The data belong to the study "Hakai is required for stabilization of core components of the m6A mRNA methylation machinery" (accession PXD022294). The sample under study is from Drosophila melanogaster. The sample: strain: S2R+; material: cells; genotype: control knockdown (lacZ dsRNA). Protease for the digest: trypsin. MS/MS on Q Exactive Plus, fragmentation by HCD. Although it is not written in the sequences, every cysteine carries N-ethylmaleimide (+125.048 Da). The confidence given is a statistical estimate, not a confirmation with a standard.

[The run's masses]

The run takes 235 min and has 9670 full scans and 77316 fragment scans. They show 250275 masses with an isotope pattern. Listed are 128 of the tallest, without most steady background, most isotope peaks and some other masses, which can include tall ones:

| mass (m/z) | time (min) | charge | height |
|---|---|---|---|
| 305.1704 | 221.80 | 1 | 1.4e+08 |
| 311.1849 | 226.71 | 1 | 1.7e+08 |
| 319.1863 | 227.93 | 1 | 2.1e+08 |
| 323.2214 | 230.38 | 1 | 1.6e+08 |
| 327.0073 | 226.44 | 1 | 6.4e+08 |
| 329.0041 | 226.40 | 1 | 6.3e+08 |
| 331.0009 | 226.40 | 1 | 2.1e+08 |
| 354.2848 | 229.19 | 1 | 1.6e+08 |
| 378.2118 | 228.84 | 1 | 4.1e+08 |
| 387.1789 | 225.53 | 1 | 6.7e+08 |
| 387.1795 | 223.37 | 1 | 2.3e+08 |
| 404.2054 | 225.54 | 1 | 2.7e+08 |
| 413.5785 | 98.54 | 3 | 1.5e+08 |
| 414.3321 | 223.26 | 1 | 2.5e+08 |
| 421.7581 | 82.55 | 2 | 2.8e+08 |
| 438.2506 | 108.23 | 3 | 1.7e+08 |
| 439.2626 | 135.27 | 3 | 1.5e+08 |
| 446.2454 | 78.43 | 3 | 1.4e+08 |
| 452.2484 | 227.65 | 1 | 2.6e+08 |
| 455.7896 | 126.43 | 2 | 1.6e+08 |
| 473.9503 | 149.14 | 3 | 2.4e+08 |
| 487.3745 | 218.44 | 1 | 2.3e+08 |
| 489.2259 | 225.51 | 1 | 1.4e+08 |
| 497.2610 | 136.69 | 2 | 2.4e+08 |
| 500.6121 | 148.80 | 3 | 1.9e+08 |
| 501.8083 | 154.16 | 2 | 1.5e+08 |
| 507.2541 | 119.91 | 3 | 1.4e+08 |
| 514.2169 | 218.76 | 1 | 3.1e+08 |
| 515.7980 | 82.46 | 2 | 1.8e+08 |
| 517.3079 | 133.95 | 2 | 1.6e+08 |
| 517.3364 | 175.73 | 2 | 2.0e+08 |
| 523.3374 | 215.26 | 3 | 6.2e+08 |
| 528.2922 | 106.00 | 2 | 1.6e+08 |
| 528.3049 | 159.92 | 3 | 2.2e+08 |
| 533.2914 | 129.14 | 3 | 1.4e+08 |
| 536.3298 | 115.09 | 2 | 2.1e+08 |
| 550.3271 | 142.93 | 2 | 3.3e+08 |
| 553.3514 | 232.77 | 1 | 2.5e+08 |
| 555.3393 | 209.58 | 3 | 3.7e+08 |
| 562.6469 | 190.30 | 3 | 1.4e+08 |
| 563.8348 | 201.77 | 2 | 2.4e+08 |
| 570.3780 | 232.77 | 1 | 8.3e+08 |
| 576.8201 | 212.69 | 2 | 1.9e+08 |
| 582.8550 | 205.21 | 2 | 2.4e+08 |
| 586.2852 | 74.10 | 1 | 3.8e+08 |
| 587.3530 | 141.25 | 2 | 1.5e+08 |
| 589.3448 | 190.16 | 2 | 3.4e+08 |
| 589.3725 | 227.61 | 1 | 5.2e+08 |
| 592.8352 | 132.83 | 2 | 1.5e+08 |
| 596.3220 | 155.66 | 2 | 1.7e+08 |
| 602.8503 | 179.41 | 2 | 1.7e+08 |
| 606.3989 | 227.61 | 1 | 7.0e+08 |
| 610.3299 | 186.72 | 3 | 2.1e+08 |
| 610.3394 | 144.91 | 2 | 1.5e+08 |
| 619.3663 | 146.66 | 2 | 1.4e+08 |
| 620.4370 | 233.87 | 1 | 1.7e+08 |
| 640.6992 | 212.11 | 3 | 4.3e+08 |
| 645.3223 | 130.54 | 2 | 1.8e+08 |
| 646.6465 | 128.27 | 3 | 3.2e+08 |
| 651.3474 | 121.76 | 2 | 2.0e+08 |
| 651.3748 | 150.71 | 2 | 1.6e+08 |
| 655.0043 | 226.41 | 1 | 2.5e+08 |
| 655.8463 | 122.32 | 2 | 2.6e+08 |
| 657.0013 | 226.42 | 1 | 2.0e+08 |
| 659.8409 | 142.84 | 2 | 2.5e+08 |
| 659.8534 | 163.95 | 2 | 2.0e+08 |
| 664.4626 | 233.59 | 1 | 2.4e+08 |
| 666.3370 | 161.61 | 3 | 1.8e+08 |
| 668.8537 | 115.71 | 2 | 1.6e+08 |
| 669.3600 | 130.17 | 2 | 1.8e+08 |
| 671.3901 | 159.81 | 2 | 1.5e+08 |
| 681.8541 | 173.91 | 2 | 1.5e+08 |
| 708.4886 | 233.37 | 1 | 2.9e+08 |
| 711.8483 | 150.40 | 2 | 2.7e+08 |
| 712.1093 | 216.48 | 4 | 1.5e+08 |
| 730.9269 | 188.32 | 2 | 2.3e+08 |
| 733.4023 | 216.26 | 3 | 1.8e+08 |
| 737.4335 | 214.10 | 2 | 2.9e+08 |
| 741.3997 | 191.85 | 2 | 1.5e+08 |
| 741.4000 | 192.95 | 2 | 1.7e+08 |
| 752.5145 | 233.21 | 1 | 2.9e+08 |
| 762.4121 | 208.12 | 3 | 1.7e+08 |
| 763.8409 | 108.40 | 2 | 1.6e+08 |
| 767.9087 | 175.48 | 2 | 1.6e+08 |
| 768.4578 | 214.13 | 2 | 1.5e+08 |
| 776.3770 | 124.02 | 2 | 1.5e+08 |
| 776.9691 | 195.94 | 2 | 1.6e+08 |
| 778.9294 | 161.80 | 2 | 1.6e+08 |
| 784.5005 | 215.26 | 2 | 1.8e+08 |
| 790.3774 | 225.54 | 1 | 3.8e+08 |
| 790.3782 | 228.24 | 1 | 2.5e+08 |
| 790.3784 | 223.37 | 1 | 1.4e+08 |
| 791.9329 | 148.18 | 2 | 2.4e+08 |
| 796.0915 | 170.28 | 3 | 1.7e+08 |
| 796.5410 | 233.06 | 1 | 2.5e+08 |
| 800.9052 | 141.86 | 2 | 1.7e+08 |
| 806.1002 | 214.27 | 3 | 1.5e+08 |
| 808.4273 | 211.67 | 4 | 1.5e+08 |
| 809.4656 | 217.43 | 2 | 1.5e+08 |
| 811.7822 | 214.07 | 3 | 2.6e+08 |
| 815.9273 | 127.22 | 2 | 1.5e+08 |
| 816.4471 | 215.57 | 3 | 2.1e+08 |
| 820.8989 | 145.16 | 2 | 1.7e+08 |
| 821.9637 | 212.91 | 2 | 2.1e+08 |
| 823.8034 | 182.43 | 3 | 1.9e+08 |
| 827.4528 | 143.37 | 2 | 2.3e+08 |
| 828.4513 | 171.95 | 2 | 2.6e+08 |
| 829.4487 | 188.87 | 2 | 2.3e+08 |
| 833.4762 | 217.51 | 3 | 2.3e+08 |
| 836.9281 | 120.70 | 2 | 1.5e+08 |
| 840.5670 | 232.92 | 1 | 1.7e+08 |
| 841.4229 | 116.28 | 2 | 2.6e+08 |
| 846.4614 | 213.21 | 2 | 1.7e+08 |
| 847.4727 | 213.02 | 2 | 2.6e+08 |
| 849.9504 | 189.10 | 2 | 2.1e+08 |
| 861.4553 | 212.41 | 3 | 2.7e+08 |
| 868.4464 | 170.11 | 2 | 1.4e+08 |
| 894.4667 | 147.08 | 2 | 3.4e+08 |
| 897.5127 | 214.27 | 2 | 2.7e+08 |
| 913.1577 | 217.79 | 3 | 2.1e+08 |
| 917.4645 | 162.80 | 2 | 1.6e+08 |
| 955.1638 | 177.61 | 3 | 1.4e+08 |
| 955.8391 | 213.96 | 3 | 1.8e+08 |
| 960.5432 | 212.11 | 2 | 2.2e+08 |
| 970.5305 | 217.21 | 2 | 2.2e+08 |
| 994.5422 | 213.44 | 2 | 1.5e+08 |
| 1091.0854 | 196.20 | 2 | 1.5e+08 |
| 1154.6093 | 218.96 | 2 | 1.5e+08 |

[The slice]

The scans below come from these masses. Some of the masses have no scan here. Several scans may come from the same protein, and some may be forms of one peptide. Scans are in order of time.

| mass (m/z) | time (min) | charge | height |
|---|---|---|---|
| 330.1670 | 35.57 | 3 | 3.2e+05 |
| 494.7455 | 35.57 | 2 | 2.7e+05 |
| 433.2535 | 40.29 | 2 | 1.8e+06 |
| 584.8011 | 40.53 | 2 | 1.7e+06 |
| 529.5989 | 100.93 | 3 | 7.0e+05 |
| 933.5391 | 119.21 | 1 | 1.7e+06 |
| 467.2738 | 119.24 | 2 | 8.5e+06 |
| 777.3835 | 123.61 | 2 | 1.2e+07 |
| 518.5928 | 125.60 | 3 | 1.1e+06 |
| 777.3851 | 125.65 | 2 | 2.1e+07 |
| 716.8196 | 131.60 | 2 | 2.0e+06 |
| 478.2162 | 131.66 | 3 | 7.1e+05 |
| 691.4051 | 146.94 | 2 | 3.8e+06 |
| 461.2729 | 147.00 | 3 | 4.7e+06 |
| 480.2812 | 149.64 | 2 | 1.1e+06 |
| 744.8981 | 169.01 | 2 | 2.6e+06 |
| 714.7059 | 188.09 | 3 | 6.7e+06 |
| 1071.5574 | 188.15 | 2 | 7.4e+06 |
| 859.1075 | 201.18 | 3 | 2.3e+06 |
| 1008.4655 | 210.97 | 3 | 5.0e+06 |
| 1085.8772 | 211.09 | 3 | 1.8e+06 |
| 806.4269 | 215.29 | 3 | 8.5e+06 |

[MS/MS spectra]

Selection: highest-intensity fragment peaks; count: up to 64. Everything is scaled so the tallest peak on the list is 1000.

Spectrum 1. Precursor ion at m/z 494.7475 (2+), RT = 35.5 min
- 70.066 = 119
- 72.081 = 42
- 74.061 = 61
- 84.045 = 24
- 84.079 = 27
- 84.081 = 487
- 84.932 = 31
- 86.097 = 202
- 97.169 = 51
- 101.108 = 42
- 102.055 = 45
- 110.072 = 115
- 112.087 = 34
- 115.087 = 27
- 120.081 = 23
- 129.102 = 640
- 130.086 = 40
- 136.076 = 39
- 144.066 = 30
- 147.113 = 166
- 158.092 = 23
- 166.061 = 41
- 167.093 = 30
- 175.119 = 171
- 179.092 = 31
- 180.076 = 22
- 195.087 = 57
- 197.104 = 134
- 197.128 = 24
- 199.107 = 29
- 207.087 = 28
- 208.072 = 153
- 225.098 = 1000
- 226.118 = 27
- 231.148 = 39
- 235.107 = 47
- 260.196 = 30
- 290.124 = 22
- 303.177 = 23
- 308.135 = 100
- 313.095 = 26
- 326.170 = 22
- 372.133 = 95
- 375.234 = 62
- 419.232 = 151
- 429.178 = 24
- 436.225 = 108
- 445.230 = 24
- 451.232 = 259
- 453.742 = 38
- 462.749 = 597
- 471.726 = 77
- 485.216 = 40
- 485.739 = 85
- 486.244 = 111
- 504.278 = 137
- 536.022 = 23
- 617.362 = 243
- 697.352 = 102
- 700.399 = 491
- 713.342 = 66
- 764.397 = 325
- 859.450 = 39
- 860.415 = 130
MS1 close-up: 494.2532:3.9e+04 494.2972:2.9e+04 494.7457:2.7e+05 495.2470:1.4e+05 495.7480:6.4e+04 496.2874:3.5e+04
Plausible peptides: {"SHM(+15.99)IESLR": "high"}
Marked peaks: 175.119 is y1 | 375.234 is y3 | 504.278 is y4 | 617.362 is y5 | 764.397 is y6 | 451.232 is y7(2+) | 225.098 is b2 | 372.133 is b3 | 485.216 is b4 | 158.092 is y1-NH3 | 700.399 is y6-CH4SO | 419.232 is y7-CH4SO(2+) | 207.087 is b2-H2O | 308.135 is b3-CH4SO | 197.104 is a2 | 462.749 is prec-CH4SO(2+) | 485.739 is prec-H2O(2+) | 84.045 is imm E-H2O | 86.097 is imm L/I | 102.055 is imm E | 110.072 is imm H | 112.087 is imm R-NH3

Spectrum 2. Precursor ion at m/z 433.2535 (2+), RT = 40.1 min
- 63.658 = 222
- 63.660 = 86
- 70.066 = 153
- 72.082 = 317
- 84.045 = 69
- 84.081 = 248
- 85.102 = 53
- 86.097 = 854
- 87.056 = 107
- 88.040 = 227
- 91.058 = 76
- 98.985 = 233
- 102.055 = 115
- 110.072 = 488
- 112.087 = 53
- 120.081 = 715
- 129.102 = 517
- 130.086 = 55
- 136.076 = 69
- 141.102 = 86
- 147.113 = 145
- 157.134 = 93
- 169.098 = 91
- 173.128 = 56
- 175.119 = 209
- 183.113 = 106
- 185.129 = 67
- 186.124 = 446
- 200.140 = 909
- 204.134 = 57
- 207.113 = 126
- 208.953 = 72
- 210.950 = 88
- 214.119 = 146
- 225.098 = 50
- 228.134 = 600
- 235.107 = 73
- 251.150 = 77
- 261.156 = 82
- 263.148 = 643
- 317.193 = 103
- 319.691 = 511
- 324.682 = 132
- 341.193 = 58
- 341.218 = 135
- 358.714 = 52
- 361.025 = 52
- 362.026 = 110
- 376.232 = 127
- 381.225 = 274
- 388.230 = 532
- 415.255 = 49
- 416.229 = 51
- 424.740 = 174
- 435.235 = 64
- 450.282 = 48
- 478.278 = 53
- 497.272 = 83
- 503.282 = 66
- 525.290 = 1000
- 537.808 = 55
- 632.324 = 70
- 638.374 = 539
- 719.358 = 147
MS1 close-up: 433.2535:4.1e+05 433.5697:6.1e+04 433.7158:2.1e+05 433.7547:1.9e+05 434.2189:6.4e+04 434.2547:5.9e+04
Plausible peptides: {"NLLHAAAR": "high"}
Marked peaks: 175.119 is y1 | 317.193 is y3 | 388.230 is y4 | 525.290 is y5 | 263.148 is y5(2+) | 638.374 is y6 | 319.691 is y6(2+) | 376.232 is y7(2+) | 228.134 is b2 | 341.218 is b3 | 478.278 is b4 | 87.056 is a1 | 200.140 is a2 | 450.282 is a4 | 424.740 is prec-NH3(2+) | 214.119 is internal-AAA | 251.150 is internal-LH | 86.097 is imm L/I | 110.072 is imm H | 112.087 is imm R-NH3

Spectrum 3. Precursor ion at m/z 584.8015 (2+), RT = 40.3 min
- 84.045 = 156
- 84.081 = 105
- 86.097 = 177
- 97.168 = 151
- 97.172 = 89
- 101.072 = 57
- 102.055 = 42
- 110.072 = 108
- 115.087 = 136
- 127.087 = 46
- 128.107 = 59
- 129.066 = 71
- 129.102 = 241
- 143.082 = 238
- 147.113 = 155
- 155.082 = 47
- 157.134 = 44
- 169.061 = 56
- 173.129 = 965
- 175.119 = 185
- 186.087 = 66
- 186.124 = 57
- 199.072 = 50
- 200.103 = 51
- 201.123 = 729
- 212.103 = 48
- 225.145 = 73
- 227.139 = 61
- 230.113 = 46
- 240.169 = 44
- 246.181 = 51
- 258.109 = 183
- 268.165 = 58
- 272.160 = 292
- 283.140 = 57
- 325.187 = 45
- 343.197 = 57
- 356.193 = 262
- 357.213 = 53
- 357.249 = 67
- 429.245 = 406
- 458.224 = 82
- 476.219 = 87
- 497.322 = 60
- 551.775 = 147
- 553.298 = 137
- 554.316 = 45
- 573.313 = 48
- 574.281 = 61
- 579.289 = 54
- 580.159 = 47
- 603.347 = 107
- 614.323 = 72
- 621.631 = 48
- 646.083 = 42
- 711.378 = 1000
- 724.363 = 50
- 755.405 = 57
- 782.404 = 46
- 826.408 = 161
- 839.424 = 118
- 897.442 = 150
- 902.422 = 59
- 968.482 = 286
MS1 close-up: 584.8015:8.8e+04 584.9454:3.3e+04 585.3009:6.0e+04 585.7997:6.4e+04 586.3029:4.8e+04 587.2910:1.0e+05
Plausible peptides: {"SIAADPGQPNAK": "high"}
Marked peaks: 147.113 is y1 | 429.245 is y4 | 614.323 is y6 | 711.378 is y7 | 356.193 is y7(2+) | 826.408 is y8 | 897.442 is y9 | 968.482 is y10 | 201.123 is b2 | 272.160 is b3 | 343.197 is b4 | 458.224 is b5 | 129.102 is y1-H2O | 325.187 is b4-H2O | 173.129 is a2 | 115.087 is internal-AA-CO | 127.087 is internal-PG-CO | 143.082 is internal-AA | 155.082 is internal-PG | 186.087 is internal-GQ | 212.103 is internal-PN | 258.109 is internal-AAD | 283.140 is internal-PGQ | 84.045 is imm Q-NH3 | 84.081 is imm K-NH3 | 86.097 is imm L/I | 101.072 is imm Q

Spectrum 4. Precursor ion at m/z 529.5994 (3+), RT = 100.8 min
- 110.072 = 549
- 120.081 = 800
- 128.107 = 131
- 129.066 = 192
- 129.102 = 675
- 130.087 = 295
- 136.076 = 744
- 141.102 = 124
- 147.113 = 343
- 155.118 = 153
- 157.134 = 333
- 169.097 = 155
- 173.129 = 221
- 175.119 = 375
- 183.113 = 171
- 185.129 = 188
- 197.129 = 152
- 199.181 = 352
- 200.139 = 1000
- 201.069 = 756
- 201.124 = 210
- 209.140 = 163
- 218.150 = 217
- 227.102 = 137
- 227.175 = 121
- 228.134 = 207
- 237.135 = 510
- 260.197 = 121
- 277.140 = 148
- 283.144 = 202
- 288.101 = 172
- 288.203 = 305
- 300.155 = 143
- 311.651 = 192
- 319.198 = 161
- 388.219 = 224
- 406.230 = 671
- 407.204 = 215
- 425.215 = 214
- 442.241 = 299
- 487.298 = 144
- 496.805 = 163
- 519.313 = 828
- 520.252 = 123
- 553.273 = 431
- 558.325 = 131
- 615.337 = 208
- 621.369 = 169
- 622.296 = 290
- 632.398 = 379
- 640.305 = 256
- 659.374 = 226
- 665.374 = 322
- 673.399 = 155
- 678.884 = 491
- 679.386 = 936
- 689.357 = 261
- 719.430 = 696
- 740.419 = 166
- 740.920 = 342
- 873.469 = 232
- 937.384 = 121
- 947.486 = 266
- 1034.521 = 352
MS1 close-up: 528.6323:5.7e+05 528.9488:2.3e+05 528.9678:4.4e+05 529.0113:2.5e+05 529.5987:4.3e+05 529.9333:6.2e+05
Plausible peptides: {"HVSTQSCSLLSTAK": "high"}
Marked peaks: 147.113 is y1 | 218.150 is y2 | 319.198 is y3 | 406.230 is y4 | 519.313 is y5 | 632.398 is y6 | 719.430 is y7 | 947.486 is y8 | 1034.521 is y9 | 237.135 is b2 | 425.215 is b4 | 553.273 is b5 | 277.140 is b5(2+) | 640.305 is b6 | 129.102 is y1-H2O | 130.087 is y1-NH3 | 200.139 is y2-H2O | 201.124 is y2-NH3 | 388.219 is y4-H2O | 407.204 is b4-H2O | 622.296 is b6-H2O | 311.651 is b6-H2O(2+) | 937.384 is b8-H2O | 209.140 is a2 | 110.072 is imm H

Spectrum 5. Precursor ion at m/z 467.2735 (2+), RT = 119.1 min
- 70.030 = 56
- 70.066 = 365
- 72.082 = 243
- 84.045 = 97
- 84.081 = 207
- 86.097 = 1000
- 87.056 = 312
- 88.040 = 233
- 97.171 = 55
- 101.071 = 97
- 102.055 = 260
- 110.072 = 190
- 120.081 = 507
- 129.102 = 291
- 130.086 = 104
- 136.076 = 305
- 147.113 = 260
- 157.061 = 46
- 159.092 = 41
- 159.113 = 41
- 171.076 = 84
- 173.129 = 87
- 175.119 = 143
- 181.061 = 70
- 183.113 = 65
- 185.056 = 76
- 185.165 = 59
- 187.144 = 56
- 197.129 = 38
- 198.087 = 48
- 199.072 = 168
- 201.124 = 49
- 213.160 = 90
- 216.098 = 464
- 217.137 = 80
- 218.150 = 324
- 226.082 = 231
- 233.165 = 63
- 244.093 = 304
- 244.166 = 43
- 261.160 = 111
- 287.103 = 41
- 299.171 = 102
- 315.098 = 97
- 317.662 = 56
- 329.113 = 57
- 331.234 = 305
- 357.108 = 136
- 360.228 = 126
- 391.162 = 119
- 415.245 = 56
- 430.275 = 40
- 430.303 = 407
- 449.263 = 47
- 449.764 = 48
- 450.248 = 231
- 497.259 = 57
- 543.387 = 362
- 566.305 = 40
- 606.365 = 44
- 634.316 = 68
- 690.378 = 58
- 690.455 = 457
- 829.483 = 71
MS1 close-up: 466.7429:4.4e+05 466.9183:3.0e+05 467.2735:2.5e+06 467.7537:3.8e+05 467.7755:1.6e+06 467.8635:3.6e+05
Plausible peptides: {"NEFIVLAK": "high"}
Marked peaks: 147.113 is y1 | 218.150 is y2 | 331.234 is y3 | 430.303 is y4 | 543.387 is y5 | 690.455 is y6 | 244.093 is b2 | 391.162 is b3 | 129.102 is y1-H2O | 130.086 is y1-NH3 | 201.124 is y2-NH3 | 226.082 is b2-H2O | 87.056 is a1 | 216.098 is a2 | 185.165 is internal-IV-CO | 213.160 is internal-IV | 233.165 is internal-FI-CO | 261.160 is internal-FI | 360.228 is internal-FIV | 72.082 is imm V | 84.045 is imm E-H2O | 84.081 is imm K-NH3 | 86.097 is imm L/I | 102.055 is imm E | 120.081 is imm F

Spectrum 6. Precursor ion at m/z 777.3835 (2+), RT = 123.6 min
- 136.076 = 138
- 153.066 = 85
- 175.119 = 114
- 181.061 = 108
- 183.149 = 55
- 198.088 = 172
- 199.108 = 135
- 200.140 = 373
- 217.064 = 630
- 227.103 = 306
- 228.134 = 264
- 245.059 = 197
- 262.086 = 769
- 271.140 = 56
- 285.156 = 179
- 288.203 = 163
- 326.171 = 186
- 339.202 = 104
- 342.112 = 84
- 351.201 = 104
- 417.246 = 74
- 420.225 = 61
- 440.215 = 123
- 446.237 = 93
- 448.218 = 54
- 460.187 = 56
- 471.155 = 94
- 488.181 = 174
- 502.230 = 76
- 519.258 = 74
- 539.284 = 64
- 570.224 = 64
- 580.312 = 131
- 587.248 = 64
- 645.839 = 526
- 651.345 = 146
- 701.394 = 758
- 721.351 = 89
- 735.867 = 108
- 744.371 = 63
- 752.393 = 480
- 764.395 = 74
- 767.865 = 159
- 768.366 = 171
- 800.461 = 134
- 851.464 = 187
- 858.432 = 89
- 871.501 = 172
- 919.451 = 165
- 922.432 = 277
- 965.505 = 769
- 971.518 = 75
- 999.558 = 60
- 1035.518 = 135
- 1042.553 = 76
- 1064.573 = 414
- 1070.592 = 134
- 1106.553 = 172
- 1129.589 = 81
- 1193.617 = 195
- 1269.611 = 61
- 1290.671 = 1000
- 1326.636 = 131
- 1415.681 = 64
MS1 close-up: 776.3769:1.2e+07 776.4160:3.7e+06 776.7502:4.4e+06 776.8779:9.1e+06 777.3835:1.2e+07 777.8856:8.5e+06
Plausible peptides: {"NLGYAISEM(+15.99)INNAK": "fairly high"}
Marked peaks: 446.237 is y4 | 922.432 is y8 | 1035.518 is y9 | 1106.553 is y10 | 1269.611 is y11 | 1326.636 is y12 | 228.134 is b2 | 285.156 is b3 | 448.218 is b4 | 519.258 is b5 | 858.432 is y8-CH4SO | 971.518 is y9-CH4SO | 1042.553 is y10-CH4SO | 502.230 is b5-NH3 | 200.140 is a2 | 420.225 is a4 | 136.076 is imm Y
Probable second peptide in the scan: M(+15.99)NPEVNVTAYELR (2+, m/z 776.38): 175.119 is y1 | 262.086 is b2 | 288.203 is y2 | 417.246 is y3 | 488.181 is b4 | 580.312 is y4 | 587.248 is b5 | 651.345 is y5 | 752.393 is y6 | 851.464 is y7 | 965.505 is y8 | 1064.573 is y9 | 1193.617 is y10 | 1290.671 is y11

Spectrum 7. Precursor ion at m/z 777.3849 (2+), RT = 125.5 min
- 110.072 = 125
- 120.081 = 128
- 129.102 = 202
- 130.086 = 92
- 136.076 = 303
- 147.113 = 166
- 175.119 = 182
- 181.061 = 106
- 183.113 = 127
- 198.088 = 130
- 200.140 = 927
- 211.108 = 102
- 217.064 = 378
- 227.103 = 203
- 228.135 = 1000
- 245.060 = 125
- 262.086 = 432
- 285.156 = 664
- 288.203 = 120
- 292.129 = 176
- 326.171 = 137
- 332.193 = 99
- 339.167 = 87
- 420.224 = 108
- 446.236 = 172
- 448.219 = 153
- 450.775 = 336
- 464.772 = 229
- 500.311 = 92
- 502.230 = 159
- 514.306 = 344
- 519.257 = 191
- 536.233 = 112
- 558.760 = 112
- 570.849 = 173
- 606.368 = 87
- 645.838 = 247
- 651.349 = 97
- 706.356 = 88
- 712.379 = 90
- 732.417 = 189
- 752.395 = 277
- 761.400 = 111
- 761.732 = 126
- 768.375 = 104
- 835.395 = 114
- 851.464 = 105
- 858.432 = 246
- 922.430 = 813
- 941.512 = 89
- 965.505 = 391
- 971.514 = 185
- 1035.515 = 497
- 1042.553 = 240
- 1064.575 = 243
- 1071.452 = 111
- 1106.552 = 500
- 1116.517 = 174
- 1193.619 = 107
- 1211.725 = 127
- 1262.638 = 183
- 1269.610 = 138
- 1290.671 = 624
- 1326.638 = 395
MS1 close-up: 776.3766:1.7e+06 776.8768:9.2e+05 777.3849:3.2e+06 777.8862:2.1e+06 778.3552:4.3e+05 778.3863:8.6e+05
Same precursor as scan 6, but 2 min later. The peaks in common include scan 6's b4, b5, y4, y8, y9, y10, y11 and y12.
Plausible peptides: {"NLGYAISEM(+15.99)INNAK": "high"}
Marked peaks: 147.113 is y1 | 332.193 is y3 | 446.236 is y4 | 706.356 is y6 | 835.395 is y7 | 922.430 is y8 | 1035.515 is y9 | 1106.552 is y10 | 1269.610 is y11 | 1326.638 is y12 | 228.135 is b2 | 285.156 is b3 | 448.219 is b4 | 519.257 is b5 | 129.102 is y1-H2O | 130.086 is y1-NH3 | 858.432 is y8-CH4SO | 971.514 is y9-CH4SO | 1042.553 is y10-CH4SO | 1262.638 is y12-CH4SO | 211.108 is b2-NH3 | 502.230 is b5-NH3 | 200.140 is a2 | 420.224 is a4 | 768.375 is prec-H2O(2+) | 292.129 is internal-GYA | 136.076 is imm Y

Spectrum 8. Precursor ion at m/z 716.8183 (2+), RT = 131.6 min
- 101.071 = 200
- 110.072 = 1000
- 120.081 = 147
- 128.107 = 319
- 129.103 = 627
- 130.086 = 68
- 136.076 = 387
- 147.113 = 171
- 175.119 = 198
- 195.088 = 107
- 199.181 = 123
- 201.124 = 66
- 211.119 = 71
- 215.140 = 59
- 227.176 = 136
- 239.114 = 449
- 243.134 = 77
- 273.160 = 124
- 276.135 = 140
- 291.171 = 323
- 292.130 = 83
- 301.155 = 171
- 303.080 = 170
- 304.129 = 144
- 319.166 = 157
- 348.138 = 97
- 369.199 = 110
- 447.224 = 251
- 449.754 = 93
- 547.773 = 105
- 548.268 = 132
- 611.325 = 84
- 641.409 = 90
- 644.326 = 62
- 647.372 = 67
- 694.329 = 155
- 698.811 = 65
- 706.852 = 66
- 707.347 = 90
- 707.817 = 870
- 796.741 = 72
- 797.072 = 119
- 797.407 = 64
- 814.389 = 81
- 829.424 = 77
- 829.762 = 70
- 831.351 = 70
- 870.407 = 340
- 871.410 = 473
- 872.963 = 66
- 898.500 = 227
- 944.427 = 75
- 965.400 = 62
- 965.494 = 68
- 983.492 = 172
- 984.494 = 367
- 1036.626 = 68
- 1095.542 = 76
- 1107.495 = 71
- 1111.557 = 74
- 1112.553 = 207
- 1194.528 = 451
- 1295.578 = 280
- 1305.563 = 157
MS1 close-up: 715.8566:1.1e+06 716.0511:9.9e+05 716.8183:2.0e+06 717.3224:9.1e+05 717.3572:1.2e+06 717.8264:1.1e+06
Plausible peptides: {"HTSYLCSICR": "high"}
Marked peaks: 175.119 is y1 | 831.351 is y5 | 944.427 is y6 | 1107.495 is y7 | 1194.528 is y8 | 1295.578 is y9 | 239.114 is b2 | 211.119 is a2 | 707.817 is prec-H2O(2+) | 110.072 is imm H | 136.076 is imm Y

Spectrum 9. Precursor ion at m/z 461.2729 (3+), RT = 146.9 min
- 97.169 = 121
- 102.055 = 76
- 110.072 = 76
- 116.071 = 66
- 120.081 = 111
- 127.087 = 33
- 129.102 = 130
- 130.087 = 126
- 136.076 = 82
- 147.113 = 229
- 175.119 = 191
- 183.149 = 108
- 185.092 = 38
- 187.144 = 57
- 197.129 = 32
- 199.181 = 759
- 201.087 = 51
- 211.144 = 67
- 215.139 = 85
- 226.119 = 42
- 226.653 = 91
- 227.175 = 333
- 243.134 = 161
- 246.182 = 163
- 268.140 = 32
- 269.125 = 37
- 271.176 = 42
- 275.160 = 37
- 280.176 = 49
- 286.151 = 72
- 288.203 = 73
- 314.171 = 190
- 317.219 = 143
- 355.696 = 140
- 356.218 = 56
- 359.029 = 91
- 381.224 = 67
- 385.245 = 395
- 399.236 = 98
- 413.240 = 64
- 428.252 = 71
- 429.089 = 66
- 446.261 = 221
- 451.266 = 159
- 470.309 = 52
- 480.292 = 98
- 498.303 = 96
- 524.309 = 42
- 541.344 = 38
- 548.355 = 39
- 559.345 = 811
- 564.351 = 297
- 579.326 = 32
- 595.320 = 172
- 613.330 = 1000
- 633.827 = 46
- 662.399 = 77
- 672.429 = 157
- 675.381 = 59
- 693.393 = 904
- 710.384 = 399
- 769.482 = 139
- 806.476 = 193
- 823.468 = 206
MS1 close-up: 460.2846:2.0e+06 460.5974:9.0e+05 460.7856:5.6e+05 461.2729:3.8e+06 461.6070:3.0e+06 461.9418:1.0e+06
Plausible peptides: {"ERLVDPLLEAVK": "high"}
Marked peaks: 147.113 is y1 | 246.182 is y2 | 317.219 is y3 | 446.261 is y4 | 559.345 is y5 | 280.176 is y5(2+) | 672.429 is y6 | 769.482 is y7 | 385.245 is y7(2+) | 286.151 is b2 | 399.236 is b3 | 498.303 is b4 | 613.330 is b5 | 710.384 is b6 | 355.696 is b6(2+) | 823.468 is b7 | 129.102 is y1-H2O | 130.087 is y1-NH3 | 428.252 is y4-H2O | 268.140 is b2-H2O | 269.125 is b2-NH3 | 381.224 is b3-H2O | 480.292 is b4-H2O | 595.320 is b5-H2O | 102.055 is a1 | 470.309 is a4 | 183.149 is internal-PL-CO | 199.181 is internal-LL-CO | 201.087 is internal-EA | 211.144 is internal-PL | 215.139 is internal-LE-CO | 227.175 is internal-LL | 243.134 is internal-LE | 314.171 is internal-LEA | 356.218 is internal-LLE | 413.240 is internal-LEAV | 524.309 is internal-PLLEA

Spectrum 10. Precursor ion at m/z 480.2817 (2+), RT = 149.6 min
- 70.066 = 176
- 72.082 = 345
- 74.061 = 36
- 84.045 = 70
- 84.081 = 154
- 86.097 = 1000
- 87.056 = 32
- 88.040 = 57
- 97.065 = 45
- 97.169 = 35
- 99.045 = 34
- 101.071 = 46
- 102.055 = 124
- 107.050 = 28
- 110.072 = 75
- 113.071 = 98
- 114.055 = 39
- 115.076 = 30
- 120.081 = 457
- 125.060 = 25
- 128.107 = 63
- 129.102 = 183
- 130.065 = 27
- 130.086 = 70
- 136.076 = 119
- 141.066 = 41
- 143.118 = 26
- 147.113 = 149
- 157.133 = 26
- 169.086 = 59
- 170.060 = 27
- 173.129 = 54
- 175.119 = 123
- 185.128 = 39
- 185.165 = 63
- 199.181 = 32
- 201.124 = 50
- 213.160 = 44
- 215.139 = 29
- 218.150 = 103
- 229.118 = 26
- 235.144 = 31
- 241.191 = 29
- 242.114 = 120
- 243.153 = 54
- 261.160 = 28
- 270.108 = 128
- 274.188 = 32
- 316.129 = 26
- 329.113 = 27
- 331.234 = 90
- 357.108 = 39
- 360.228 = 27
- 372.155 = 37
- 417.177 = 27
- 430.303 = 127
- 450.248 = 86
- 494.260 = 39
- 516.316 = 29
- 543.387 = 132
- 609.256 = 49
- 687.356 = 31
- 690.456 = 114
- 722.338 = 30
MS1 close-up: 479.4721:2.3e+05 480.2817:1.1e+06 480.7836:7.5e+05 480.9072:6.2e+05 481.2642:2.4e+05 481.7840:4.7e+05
Relative to scan 5, the neutral mass is about 26.02 Da heavier. Recurring here: that scan's y1, y2, y3, y4, y5 and y6. Shifted by that mass: scan 5's b2 to 270.108, b3 to 417.177.
Plausible peptides: {"(+26.02)-NEFIVLAK": "fairly high"}
Marked peaks: 147.113 is y1 | 218.150 is y2 | 331.234 is y3 | 430.303 is y4 | 543.387 is y5 | 690.456 is y6 | 141.066 is b1 | 270.108 is b2 | 417.177 is b3 | 129.102 is y1-H2O | 130.086 is y1-NH3 | 201.124 is y2-NH3 | 113.071 is a1 | 242.114 is a2 | 157.133 is internal-LA-CO | 185.128 is internal-LA | 185.165 is internal-IV-CO | 213.160 is internal-IV | 261.160 is internal-FI | 360.228 is internal-FIV | 72.082 is imm V | 84.045 is imm E-H2O | 84.081 is imm K-NH3 | 86.097 is imm L/I | 87.056 is imm N | 102.055 is imm E | 120.081 is imm F

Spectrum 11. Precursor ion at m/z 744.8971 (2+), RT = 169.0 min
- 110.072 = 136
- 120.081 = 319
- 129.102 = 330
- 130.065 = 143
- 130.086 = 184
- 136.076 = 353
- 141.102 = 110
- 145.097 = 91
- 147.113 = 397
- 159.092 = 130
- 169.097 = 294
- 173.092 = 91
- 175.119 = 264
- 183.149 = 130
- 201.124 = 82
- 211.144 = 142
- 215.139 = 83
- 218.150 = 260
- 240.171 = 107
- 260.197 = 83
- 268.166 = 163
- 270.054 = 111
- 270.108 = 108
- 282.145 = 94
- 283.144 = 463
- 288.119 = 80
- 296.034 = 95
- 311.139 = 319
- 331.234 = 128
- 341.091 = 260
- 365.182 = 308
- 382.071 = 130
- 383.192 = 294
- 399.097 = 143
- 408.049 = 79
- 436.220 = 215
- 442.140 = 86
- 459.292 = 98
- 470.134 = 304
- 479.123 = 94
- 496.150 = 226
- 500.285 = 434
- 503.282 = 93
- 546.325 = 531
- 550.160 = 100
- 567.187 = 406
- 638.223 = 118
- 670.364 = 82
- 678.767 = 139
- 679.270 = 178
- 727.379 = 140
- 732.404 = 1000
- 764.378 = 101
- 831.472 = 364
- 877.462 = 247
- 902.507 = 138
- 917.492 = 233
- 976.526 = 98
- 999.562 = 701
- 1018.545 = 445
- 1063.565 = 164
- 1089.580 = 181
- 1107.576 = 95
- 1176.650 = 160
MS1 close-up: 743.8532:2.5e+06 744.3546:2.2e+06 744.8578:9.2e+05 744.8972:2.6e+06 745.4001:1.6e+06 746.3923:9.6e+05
Plausible peptides: {"QVATATSDLVQDIK": "fairly high"}
Marked peaks: 147.113 is y1 | 260.197 is y2 | 503.282 is y4 | 917.492 is y8 | 1018.545 is y9 | 1089.580 is y10 | 129.102 is y1-H2O | 130.086 is y1-NH3 | 282.145 is b3-NH3 | 383.192 is b4-NH3

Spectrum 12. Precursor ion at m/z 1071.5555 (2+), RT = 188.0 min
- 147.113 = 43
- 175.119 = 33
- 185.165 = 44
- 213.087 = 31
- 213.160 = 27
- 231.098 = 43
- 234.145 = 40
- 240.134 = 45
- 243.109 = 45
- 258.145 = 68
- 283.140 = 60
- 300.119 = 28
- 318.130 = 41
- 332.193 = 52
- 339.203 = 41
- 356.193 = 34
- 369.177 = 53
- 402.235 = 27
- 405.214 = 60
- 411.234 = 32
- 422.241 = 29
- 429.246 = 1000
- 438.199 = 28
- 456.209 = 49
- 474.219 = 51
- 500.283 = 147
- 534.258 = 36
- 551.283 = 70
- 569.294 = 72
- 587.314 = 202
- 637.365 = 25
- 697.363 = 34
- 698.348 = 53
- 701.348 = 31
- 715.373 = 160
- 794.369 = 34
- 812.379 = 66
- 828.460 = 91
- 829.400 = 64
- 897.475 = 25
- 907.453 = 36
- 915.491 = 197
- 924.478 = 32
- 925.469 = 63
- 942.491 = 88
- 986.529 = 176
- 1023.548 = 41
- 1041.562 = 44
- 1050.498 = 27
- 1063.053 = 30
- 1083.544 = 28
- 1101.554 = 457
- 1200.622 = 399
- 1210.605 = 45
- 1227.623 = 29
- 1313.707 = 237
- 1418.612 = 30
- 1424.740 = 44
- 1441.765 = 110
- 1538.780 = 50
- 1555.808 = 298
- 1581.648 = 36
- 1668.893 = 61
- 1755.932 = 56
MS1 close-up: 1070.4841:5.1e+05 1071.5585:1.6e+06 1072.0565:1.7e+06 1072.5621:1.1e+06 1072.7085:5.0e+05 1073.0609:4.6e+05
Plausible peptides: {"GVTESINQLVDASIQSAPGQK": "high"}
Marked peaks: 147.113 is y1 | 332.193 is y3 | 429.246 is y4 | 500.283 is y5 | 715.373 is y7 | 828.460 is y8 | 915.491 is y9 | 986.529 is y10 | 1101.554 is y11 | 551.283 is y11(2+) | 1200.622 is y12 | 1313.707 is y13 | 1441.765 is y14 | 1668.893 is y16 | 1755.932 is y17 | 258.145 is b3 | 474.219 is b5 | 701.348 is b7 | 829.400 is b8 | 942.491 is b9 | 1041.562 is b10 | 1227.623 is b12 | 1555.808 is b15 | 411.234 is y4-H2O | 697.363 is y7-H2O | 698.348 is y7-NH3 | 897.475 is y9-H2O | 1083.544 is y11-H2O | 1424.740 is y14-NH3 | 240.134 is b3-H2O | 369.177 is b4-H2O | 456.209 is b5-H2O | 569.294 is b6-H2O | 812.379 is b8-NH3 | 924.478 is b9-H2O | 925.469 is b9-NH3 | 1023.548 is b10-H2O | 1210.605 is b12-NH3 | 1538.780 is b15-NH3 | 1063.053 is prec-NH3(2+) | 185.165 is internal-LV-CO | 213.087 is internal-TE-H2O | 213.160 is internal-LV | 231.098 is internal-TE | 243.109 is internal-NQ | 283.140 is internal-PGQ | 300.119 is internal-TES-H2O | 318.130 is internal-TES | 356.193 is internal-INQ

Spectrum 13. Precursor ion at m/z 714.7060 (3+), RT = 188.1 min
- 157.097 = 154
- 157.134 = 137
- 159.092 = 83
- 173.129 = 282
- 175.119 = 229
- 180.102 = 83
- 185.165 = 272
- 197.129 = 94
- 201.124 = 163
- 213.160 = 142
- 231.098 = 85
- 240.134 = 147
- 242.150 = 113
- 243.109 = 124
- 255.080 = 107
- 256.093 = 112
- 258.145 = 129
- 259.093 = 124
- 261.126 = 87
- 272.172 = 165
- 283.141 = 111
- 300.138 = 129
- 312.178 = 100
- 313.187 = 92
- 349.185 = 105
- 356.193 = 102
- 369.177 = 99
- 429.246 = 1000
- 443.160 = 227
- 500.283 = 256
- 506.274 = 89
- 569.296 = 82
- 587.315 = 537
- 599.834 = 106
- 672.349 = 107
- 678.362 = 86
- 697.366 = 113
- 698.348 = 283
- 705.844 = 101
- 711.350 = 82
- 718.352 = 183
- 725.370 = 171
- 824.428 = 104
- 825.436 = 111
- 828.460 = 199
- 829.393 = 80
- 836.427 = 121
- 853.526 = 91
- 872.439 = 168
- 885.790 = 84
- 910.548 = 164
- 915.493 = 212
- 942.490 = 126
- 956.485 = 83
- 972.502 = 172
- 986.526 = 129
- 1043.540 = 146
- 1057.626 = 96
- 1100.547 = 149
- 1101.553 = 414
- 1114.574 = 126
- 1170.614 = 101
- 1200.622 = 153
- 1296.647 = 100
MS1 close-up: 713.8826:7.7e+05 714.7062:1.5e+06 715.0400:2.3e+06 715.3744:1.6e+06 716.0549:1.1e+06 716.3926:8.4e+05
The same neutral mass as scan 12, in a different charge state and at about the same time. Recurring here: that scan's b9, y4, y5, y8, y9, y10, y11 and y12.
Plausible peptides: {"GVTESINQLVDASIQSAPGQK": "high"}
Marked peaks: 429.246 is y4 | 500.283 is y5 | 828.460 is y8 | 915.493 is y9 | 986.526 is y10 | 1101.553 is y11 | 1200.622 is y12 | 157.097 is b2 | 258.145 is b3 | 942.490 is b9 | 697.366 is y7-H2O | 698.348 is y7-NH3 | 349.185 is y7-H2O(2+) | 240.134 is b3-H2O | 369.177 is b4-H2O | 569.296 is b6-H2O | 1296.647 is b13-H2O | 173.129 is internal-VT-CO | 185.165 is internal-LV-CO | 201.124 is internal-VT | 213.160 is internal-LV | 231.098 is internal-TE | 242.150 is internal-QL | 243.109 is internal-NQ | 283.141 is internal-PGQ | 356.193 is internal-INQ

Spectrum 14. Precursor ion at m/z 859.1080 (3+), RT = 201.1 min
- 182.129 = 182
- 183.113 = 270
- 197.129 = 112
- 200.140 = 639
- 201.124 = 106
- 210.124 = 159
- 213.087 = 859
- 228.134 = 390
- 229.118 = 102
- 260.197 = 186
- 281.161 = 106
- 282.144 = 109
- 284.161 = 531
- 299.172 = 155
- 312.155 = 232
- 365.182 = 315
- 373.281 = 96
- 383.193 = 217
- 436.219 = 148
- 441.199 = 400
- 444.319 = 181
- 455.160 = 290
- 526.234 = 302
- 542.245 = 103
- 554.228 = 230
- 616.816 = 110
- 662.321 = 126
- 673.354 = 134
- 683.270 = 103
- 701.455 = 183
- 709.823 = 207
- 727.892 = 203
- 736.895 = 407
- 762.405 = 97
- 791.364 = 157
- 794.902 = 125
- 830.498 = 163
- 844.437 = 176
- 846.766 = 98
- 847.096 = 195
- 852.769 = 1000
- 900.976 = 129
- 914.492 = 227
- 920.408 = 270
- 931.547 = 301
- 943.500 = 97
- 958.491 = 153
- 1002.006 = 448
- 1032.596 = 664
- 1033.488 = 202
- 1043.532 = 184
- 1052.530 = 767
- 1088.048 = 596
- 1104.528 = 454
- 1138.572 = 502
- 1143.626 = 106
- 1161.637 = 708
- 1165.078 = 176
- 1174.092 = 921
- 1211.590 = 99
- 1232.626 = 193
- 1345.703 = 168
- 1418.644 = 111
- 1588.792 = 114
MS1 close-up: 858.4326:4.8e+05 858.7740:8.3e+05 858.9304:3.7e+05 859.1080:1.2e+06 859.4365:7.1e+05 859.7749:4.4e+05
Plausible peptides: {"QVATATSDLVQDIKAIEEQSAGGSR via the M+1 peak": "high"}
Marked peaks: 662.321 is y7 | 791.364 is y8 | 920.408 is y9 | 1033.488 is y10 | 1104.528 is y11 | 1232.626 is y12 | 616.816 is y12(2+) | 1345.703 is y13 | 673.354 is y13(2+) | 1588.792 is y15 | 794.902 is y15(2+) | 844.437 is y16(2+) | 900.976 is y17(2+) | 958.491 is y18(2+) | 1002.006 is y19(2+) | 1052.530 is y20(2+) | 1088.048 is y21(2+) | 1138.572 is y22(2+) | 1174.092 is y23(2+) | 228.134 is b2 | 299.172 is b3 | 1043.532 is y20-H2O(2+) | 1165.078 is y23-H2O(2+) | 210.124 is b2-H2O | 281.161 is b3-H2O | 282.144 is b3-NH3 | 383.193 is b4-NH3 | 1211.590 is b12-H2O | 762.405 is b15-H2O(2+) | 200.140 is a2 | 852.769 is prec-H2O(3+) | 201.124 is internal-DL-CO | 229.118 is internal-DL

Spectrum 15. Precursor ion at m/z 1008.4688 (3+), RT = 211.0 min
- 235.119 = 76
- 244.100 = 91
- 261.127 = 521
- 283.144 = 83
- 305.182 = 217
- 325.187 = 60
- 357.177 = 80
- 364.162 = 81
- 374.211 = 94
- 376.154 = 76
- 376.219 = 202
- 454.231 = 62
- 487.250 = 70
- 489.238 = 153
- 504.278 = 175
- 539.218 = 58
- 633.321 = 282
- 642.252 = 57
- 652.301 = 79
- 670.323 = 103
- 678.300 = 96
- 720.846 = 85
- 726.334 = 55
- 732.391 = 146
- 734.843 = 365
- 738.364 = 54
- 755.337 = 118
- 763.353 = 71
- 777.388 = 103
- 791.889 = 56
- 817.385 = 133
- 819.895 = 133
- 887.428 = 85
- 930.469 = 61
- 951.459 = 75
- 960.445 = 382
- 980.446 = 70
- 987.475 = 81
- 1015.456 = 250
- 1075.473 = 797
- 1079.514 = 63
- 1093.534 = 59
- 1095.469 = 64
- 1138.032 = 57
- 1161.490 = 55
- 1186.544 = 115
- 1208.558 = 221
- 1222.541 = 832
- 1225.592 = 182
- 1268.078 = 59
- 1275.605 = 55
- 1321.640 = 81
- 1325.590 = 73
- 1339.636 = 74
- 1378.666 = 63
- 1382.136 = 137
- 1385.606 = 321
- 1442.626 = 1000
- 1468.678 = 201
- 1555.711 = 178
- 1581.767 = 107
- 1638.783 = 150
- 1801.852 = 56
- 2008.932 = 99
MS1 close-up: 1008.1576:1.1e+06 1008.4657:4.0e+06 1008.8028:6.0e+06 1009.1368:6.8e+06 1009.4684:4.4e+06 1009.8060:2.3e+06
Plausible peptides: {"LM(+15.99)LDYPHEPINELGYFDCVEQATGK": "high"}
Marked peaks: 305.182 is y3 | 376.219 is y4 | 504.278 is y5 | 633.321 is y6 | 732.391 is y7 | 960.445 is y8 | 1075.473 is y9 | 1222.541 is y10 | 1385.606 is y11 | 1442.626 is y12 | 1555.711 is y13 | 2008.932 is y17 | 1186.544 is y20(2+) | 1268.078 is y21(2+) | 1325.590 is y22(2+) | 1382.136 is y23(2+) | 261.127 is b2 | 374.211 is b3 | 489.238 is b4 | 652.301 is b5 | 1015.456 is b8 | 1225.592 is b10 | 1339.636 is b11 | 670.323 is b11(2+) | 1468.678 is b12 | 734.843 is b12(2+) | 1581.767 is b13 | 1638.783 is b14 | 819.895 is b14(2+) | 1801.852 is b15 | 487.250 is y5-NH3 | 951.459 is b8-CH4SO | 726.334 is b12-NH3(2+) | 235.119 is internal-PH | 325.187 is internal-PIN | 357.177 is internal-INE | 364.162 is internal-PHE | 376.154 is internal-M(+15.99)LD | 454.231 is internal-EPIN | 539.218 is internal-M(+15.99)LDY

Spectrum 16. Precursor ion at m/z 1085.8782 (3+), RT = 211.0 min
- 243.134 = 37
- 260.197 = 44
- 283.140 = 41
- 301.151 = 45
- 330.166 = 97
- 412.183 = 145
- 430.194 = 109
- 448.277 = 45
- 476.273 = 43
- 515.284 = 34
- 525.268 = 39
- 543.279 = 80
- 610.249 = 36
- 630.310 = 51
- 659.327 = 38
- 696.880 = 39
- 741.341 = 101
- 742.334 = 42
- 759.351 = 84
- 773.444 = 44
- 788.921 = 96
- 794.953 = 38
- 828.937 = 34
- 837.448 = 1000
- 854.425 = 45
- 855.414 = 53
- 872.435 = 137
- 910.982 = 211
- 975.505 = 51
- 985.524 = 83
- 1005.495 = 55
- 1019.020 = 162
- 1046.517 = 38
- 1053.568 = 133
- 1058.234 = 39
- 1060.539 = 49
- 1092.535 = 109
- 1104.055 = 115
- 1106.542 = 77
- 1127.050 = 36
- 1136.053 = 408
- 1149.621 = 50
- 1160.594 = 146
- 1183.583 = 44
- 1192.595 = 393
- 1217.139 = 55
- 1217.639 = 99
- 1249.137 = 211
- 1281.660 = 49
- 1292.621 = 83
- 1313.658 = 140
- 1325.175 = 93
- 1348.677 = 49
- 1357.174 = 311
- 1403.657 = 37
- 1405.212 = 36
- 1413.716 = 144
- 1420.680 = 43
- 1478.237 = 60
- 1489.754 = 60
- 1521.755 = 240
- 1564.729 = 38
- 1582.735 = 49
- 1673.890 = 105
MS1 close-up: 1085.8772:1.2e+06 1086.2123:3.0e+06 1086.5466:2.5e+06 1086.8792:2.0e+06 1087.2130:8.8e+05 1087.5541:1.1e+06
Plausible peptides: {"NVSELSEILSM(+15.99)SEFPPSSRPYATLQSELK": "high"}
Marked peaks: 260.197 is y2 | 476.273 is y4 | 1149.621 is y10 | 696.880 is y12(2+) | 788.921 is y14(2+) | 1673.890 is y15 | 837.448 is y15(2+) | 910.982 is y16(2+) | 975.505 is y17(2+) | 1019.020 is y18(2+) | 1092.535 is y19(2+) | 1136.053 is y20(2+) | 1192.595 is y21(2+) | 1249.137 is y22(2+) | 1313.658 is y23(2+) | 1357.174 is y24(2+) | 1413.716 is y25(2+) | 1478.237 is y26(2+) | 1521.755 is y27(2+) | 301.151 is b3 | 430.194 is b4 | 543.279 is b5 | 630.310 is b6 | 759.351 is b7 | 872.435 is b8 | 985.524 is b9 | 1582.735 is b14 | 828.937 is y15-NH3(2+) | 1060.539 is y19-CH4SO(2+) | 1104.055 is y20-CH4SO(2+) | 1127.050 is y20-H2O(2+) | 1160.594 is y21-CH4SO(2+) | 1183.583 is y21-H2O(2+) | 1217.139 is y22-CH4SO(2+) | 1281.660 is y23-CH4SO(2+) | 1325.175 is y24-CH4SO(2+) | 1405.212 is y25-NH3(2+) | 1489.754 is y27-CH4SO(2+) | 283.140 is b3-H2O | 412.183 is b4-H2O | 525.268 is b5-H2O | 741.341 is b7-H2O | 742.334 is b7-NH3 | 854.425 is b8-H2O | 855.414 is b8-NH3 | 1564.729 is b14-H2O | 515.284 is a5 | 243.134 is internal-EL | 330.166 is internal-SEL | 1217.639 is y22-CH4SO(2+) isotope

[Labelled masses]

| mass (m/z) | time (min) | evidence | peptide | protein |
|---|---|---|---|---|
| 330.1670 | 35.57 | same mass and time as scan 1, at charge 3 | SHM(+15.99)IESLR | rhea |
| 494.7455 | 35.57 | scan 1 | SHM(+15.99)IESLR | rhea |
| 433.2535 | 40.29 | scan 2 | NLLHAAAR | rhea |
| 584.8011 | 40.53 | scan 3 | SIAADPGQPNAK | rhea |
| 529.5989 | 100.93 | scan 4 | HVSTQSCSLLSTAK | rhea |
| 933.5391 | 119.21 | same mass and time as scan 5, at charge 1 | NEFIVLAK | rhea |
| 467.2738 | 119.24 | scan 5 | NEFIVLAK | rhea |
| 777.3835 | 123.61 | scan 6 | NLGYAISEM(+15.99)INNAK | rhea |
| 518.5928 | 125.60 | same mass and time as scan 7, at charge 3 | NLGYAISEM(+15.99)INNAK | rhea |
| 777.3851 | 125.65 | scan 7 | NLGYAISEM(+15.99)INNAK | rhea |
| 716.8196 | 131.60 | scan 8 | HTSYLCSICR | rhea |
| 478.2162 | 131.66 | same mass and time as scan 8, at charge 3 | HTSYLCSICR | rhea |
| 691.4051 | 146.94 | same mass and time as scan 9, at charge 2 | ERLVDPLLEAVK | rhea |
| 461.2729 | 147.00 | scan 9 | ERLVDPLLEAVK | rhea |
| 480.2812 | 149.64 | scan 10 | (+26.02)-NEFIVLAK | rhea |
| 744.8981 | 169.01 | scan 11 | QVATATSDLVQDIK | rhea |
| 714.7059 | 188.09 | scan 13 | GVTESINQLVDASIQSAPGQK | rhea |
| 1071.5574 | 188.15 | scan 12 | GVTESINQLVDASIQSAPGQK | rhea |
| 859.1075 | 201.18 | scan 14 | QVATATSDLVQDIKAIEEQSAGGSR via the M+1 peak | rhea |
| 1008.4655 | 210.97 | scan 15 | LM(+15.99)LDYPHEPINELGYFDCVEQATGK | rhea |
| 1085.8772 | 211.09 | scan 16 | NVSELSEILSM(+15.99)SEFPPSSRPYATLQSELK | rhea |
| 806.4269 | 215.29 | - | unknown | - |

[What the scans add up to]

- Scans 1, 2, 3, 4, 5, 6, 7, 8, 9, 10, 11, 12, 13, 14, 15 and 16: 13 peptides of Rhea, isoform B (rhea, Q9VSL8). These scans cover residues 1226-1254, 1309-1371, 1385-1409, 1412-1425, 1511-1520 and 1533-1577 of its 2836 residues.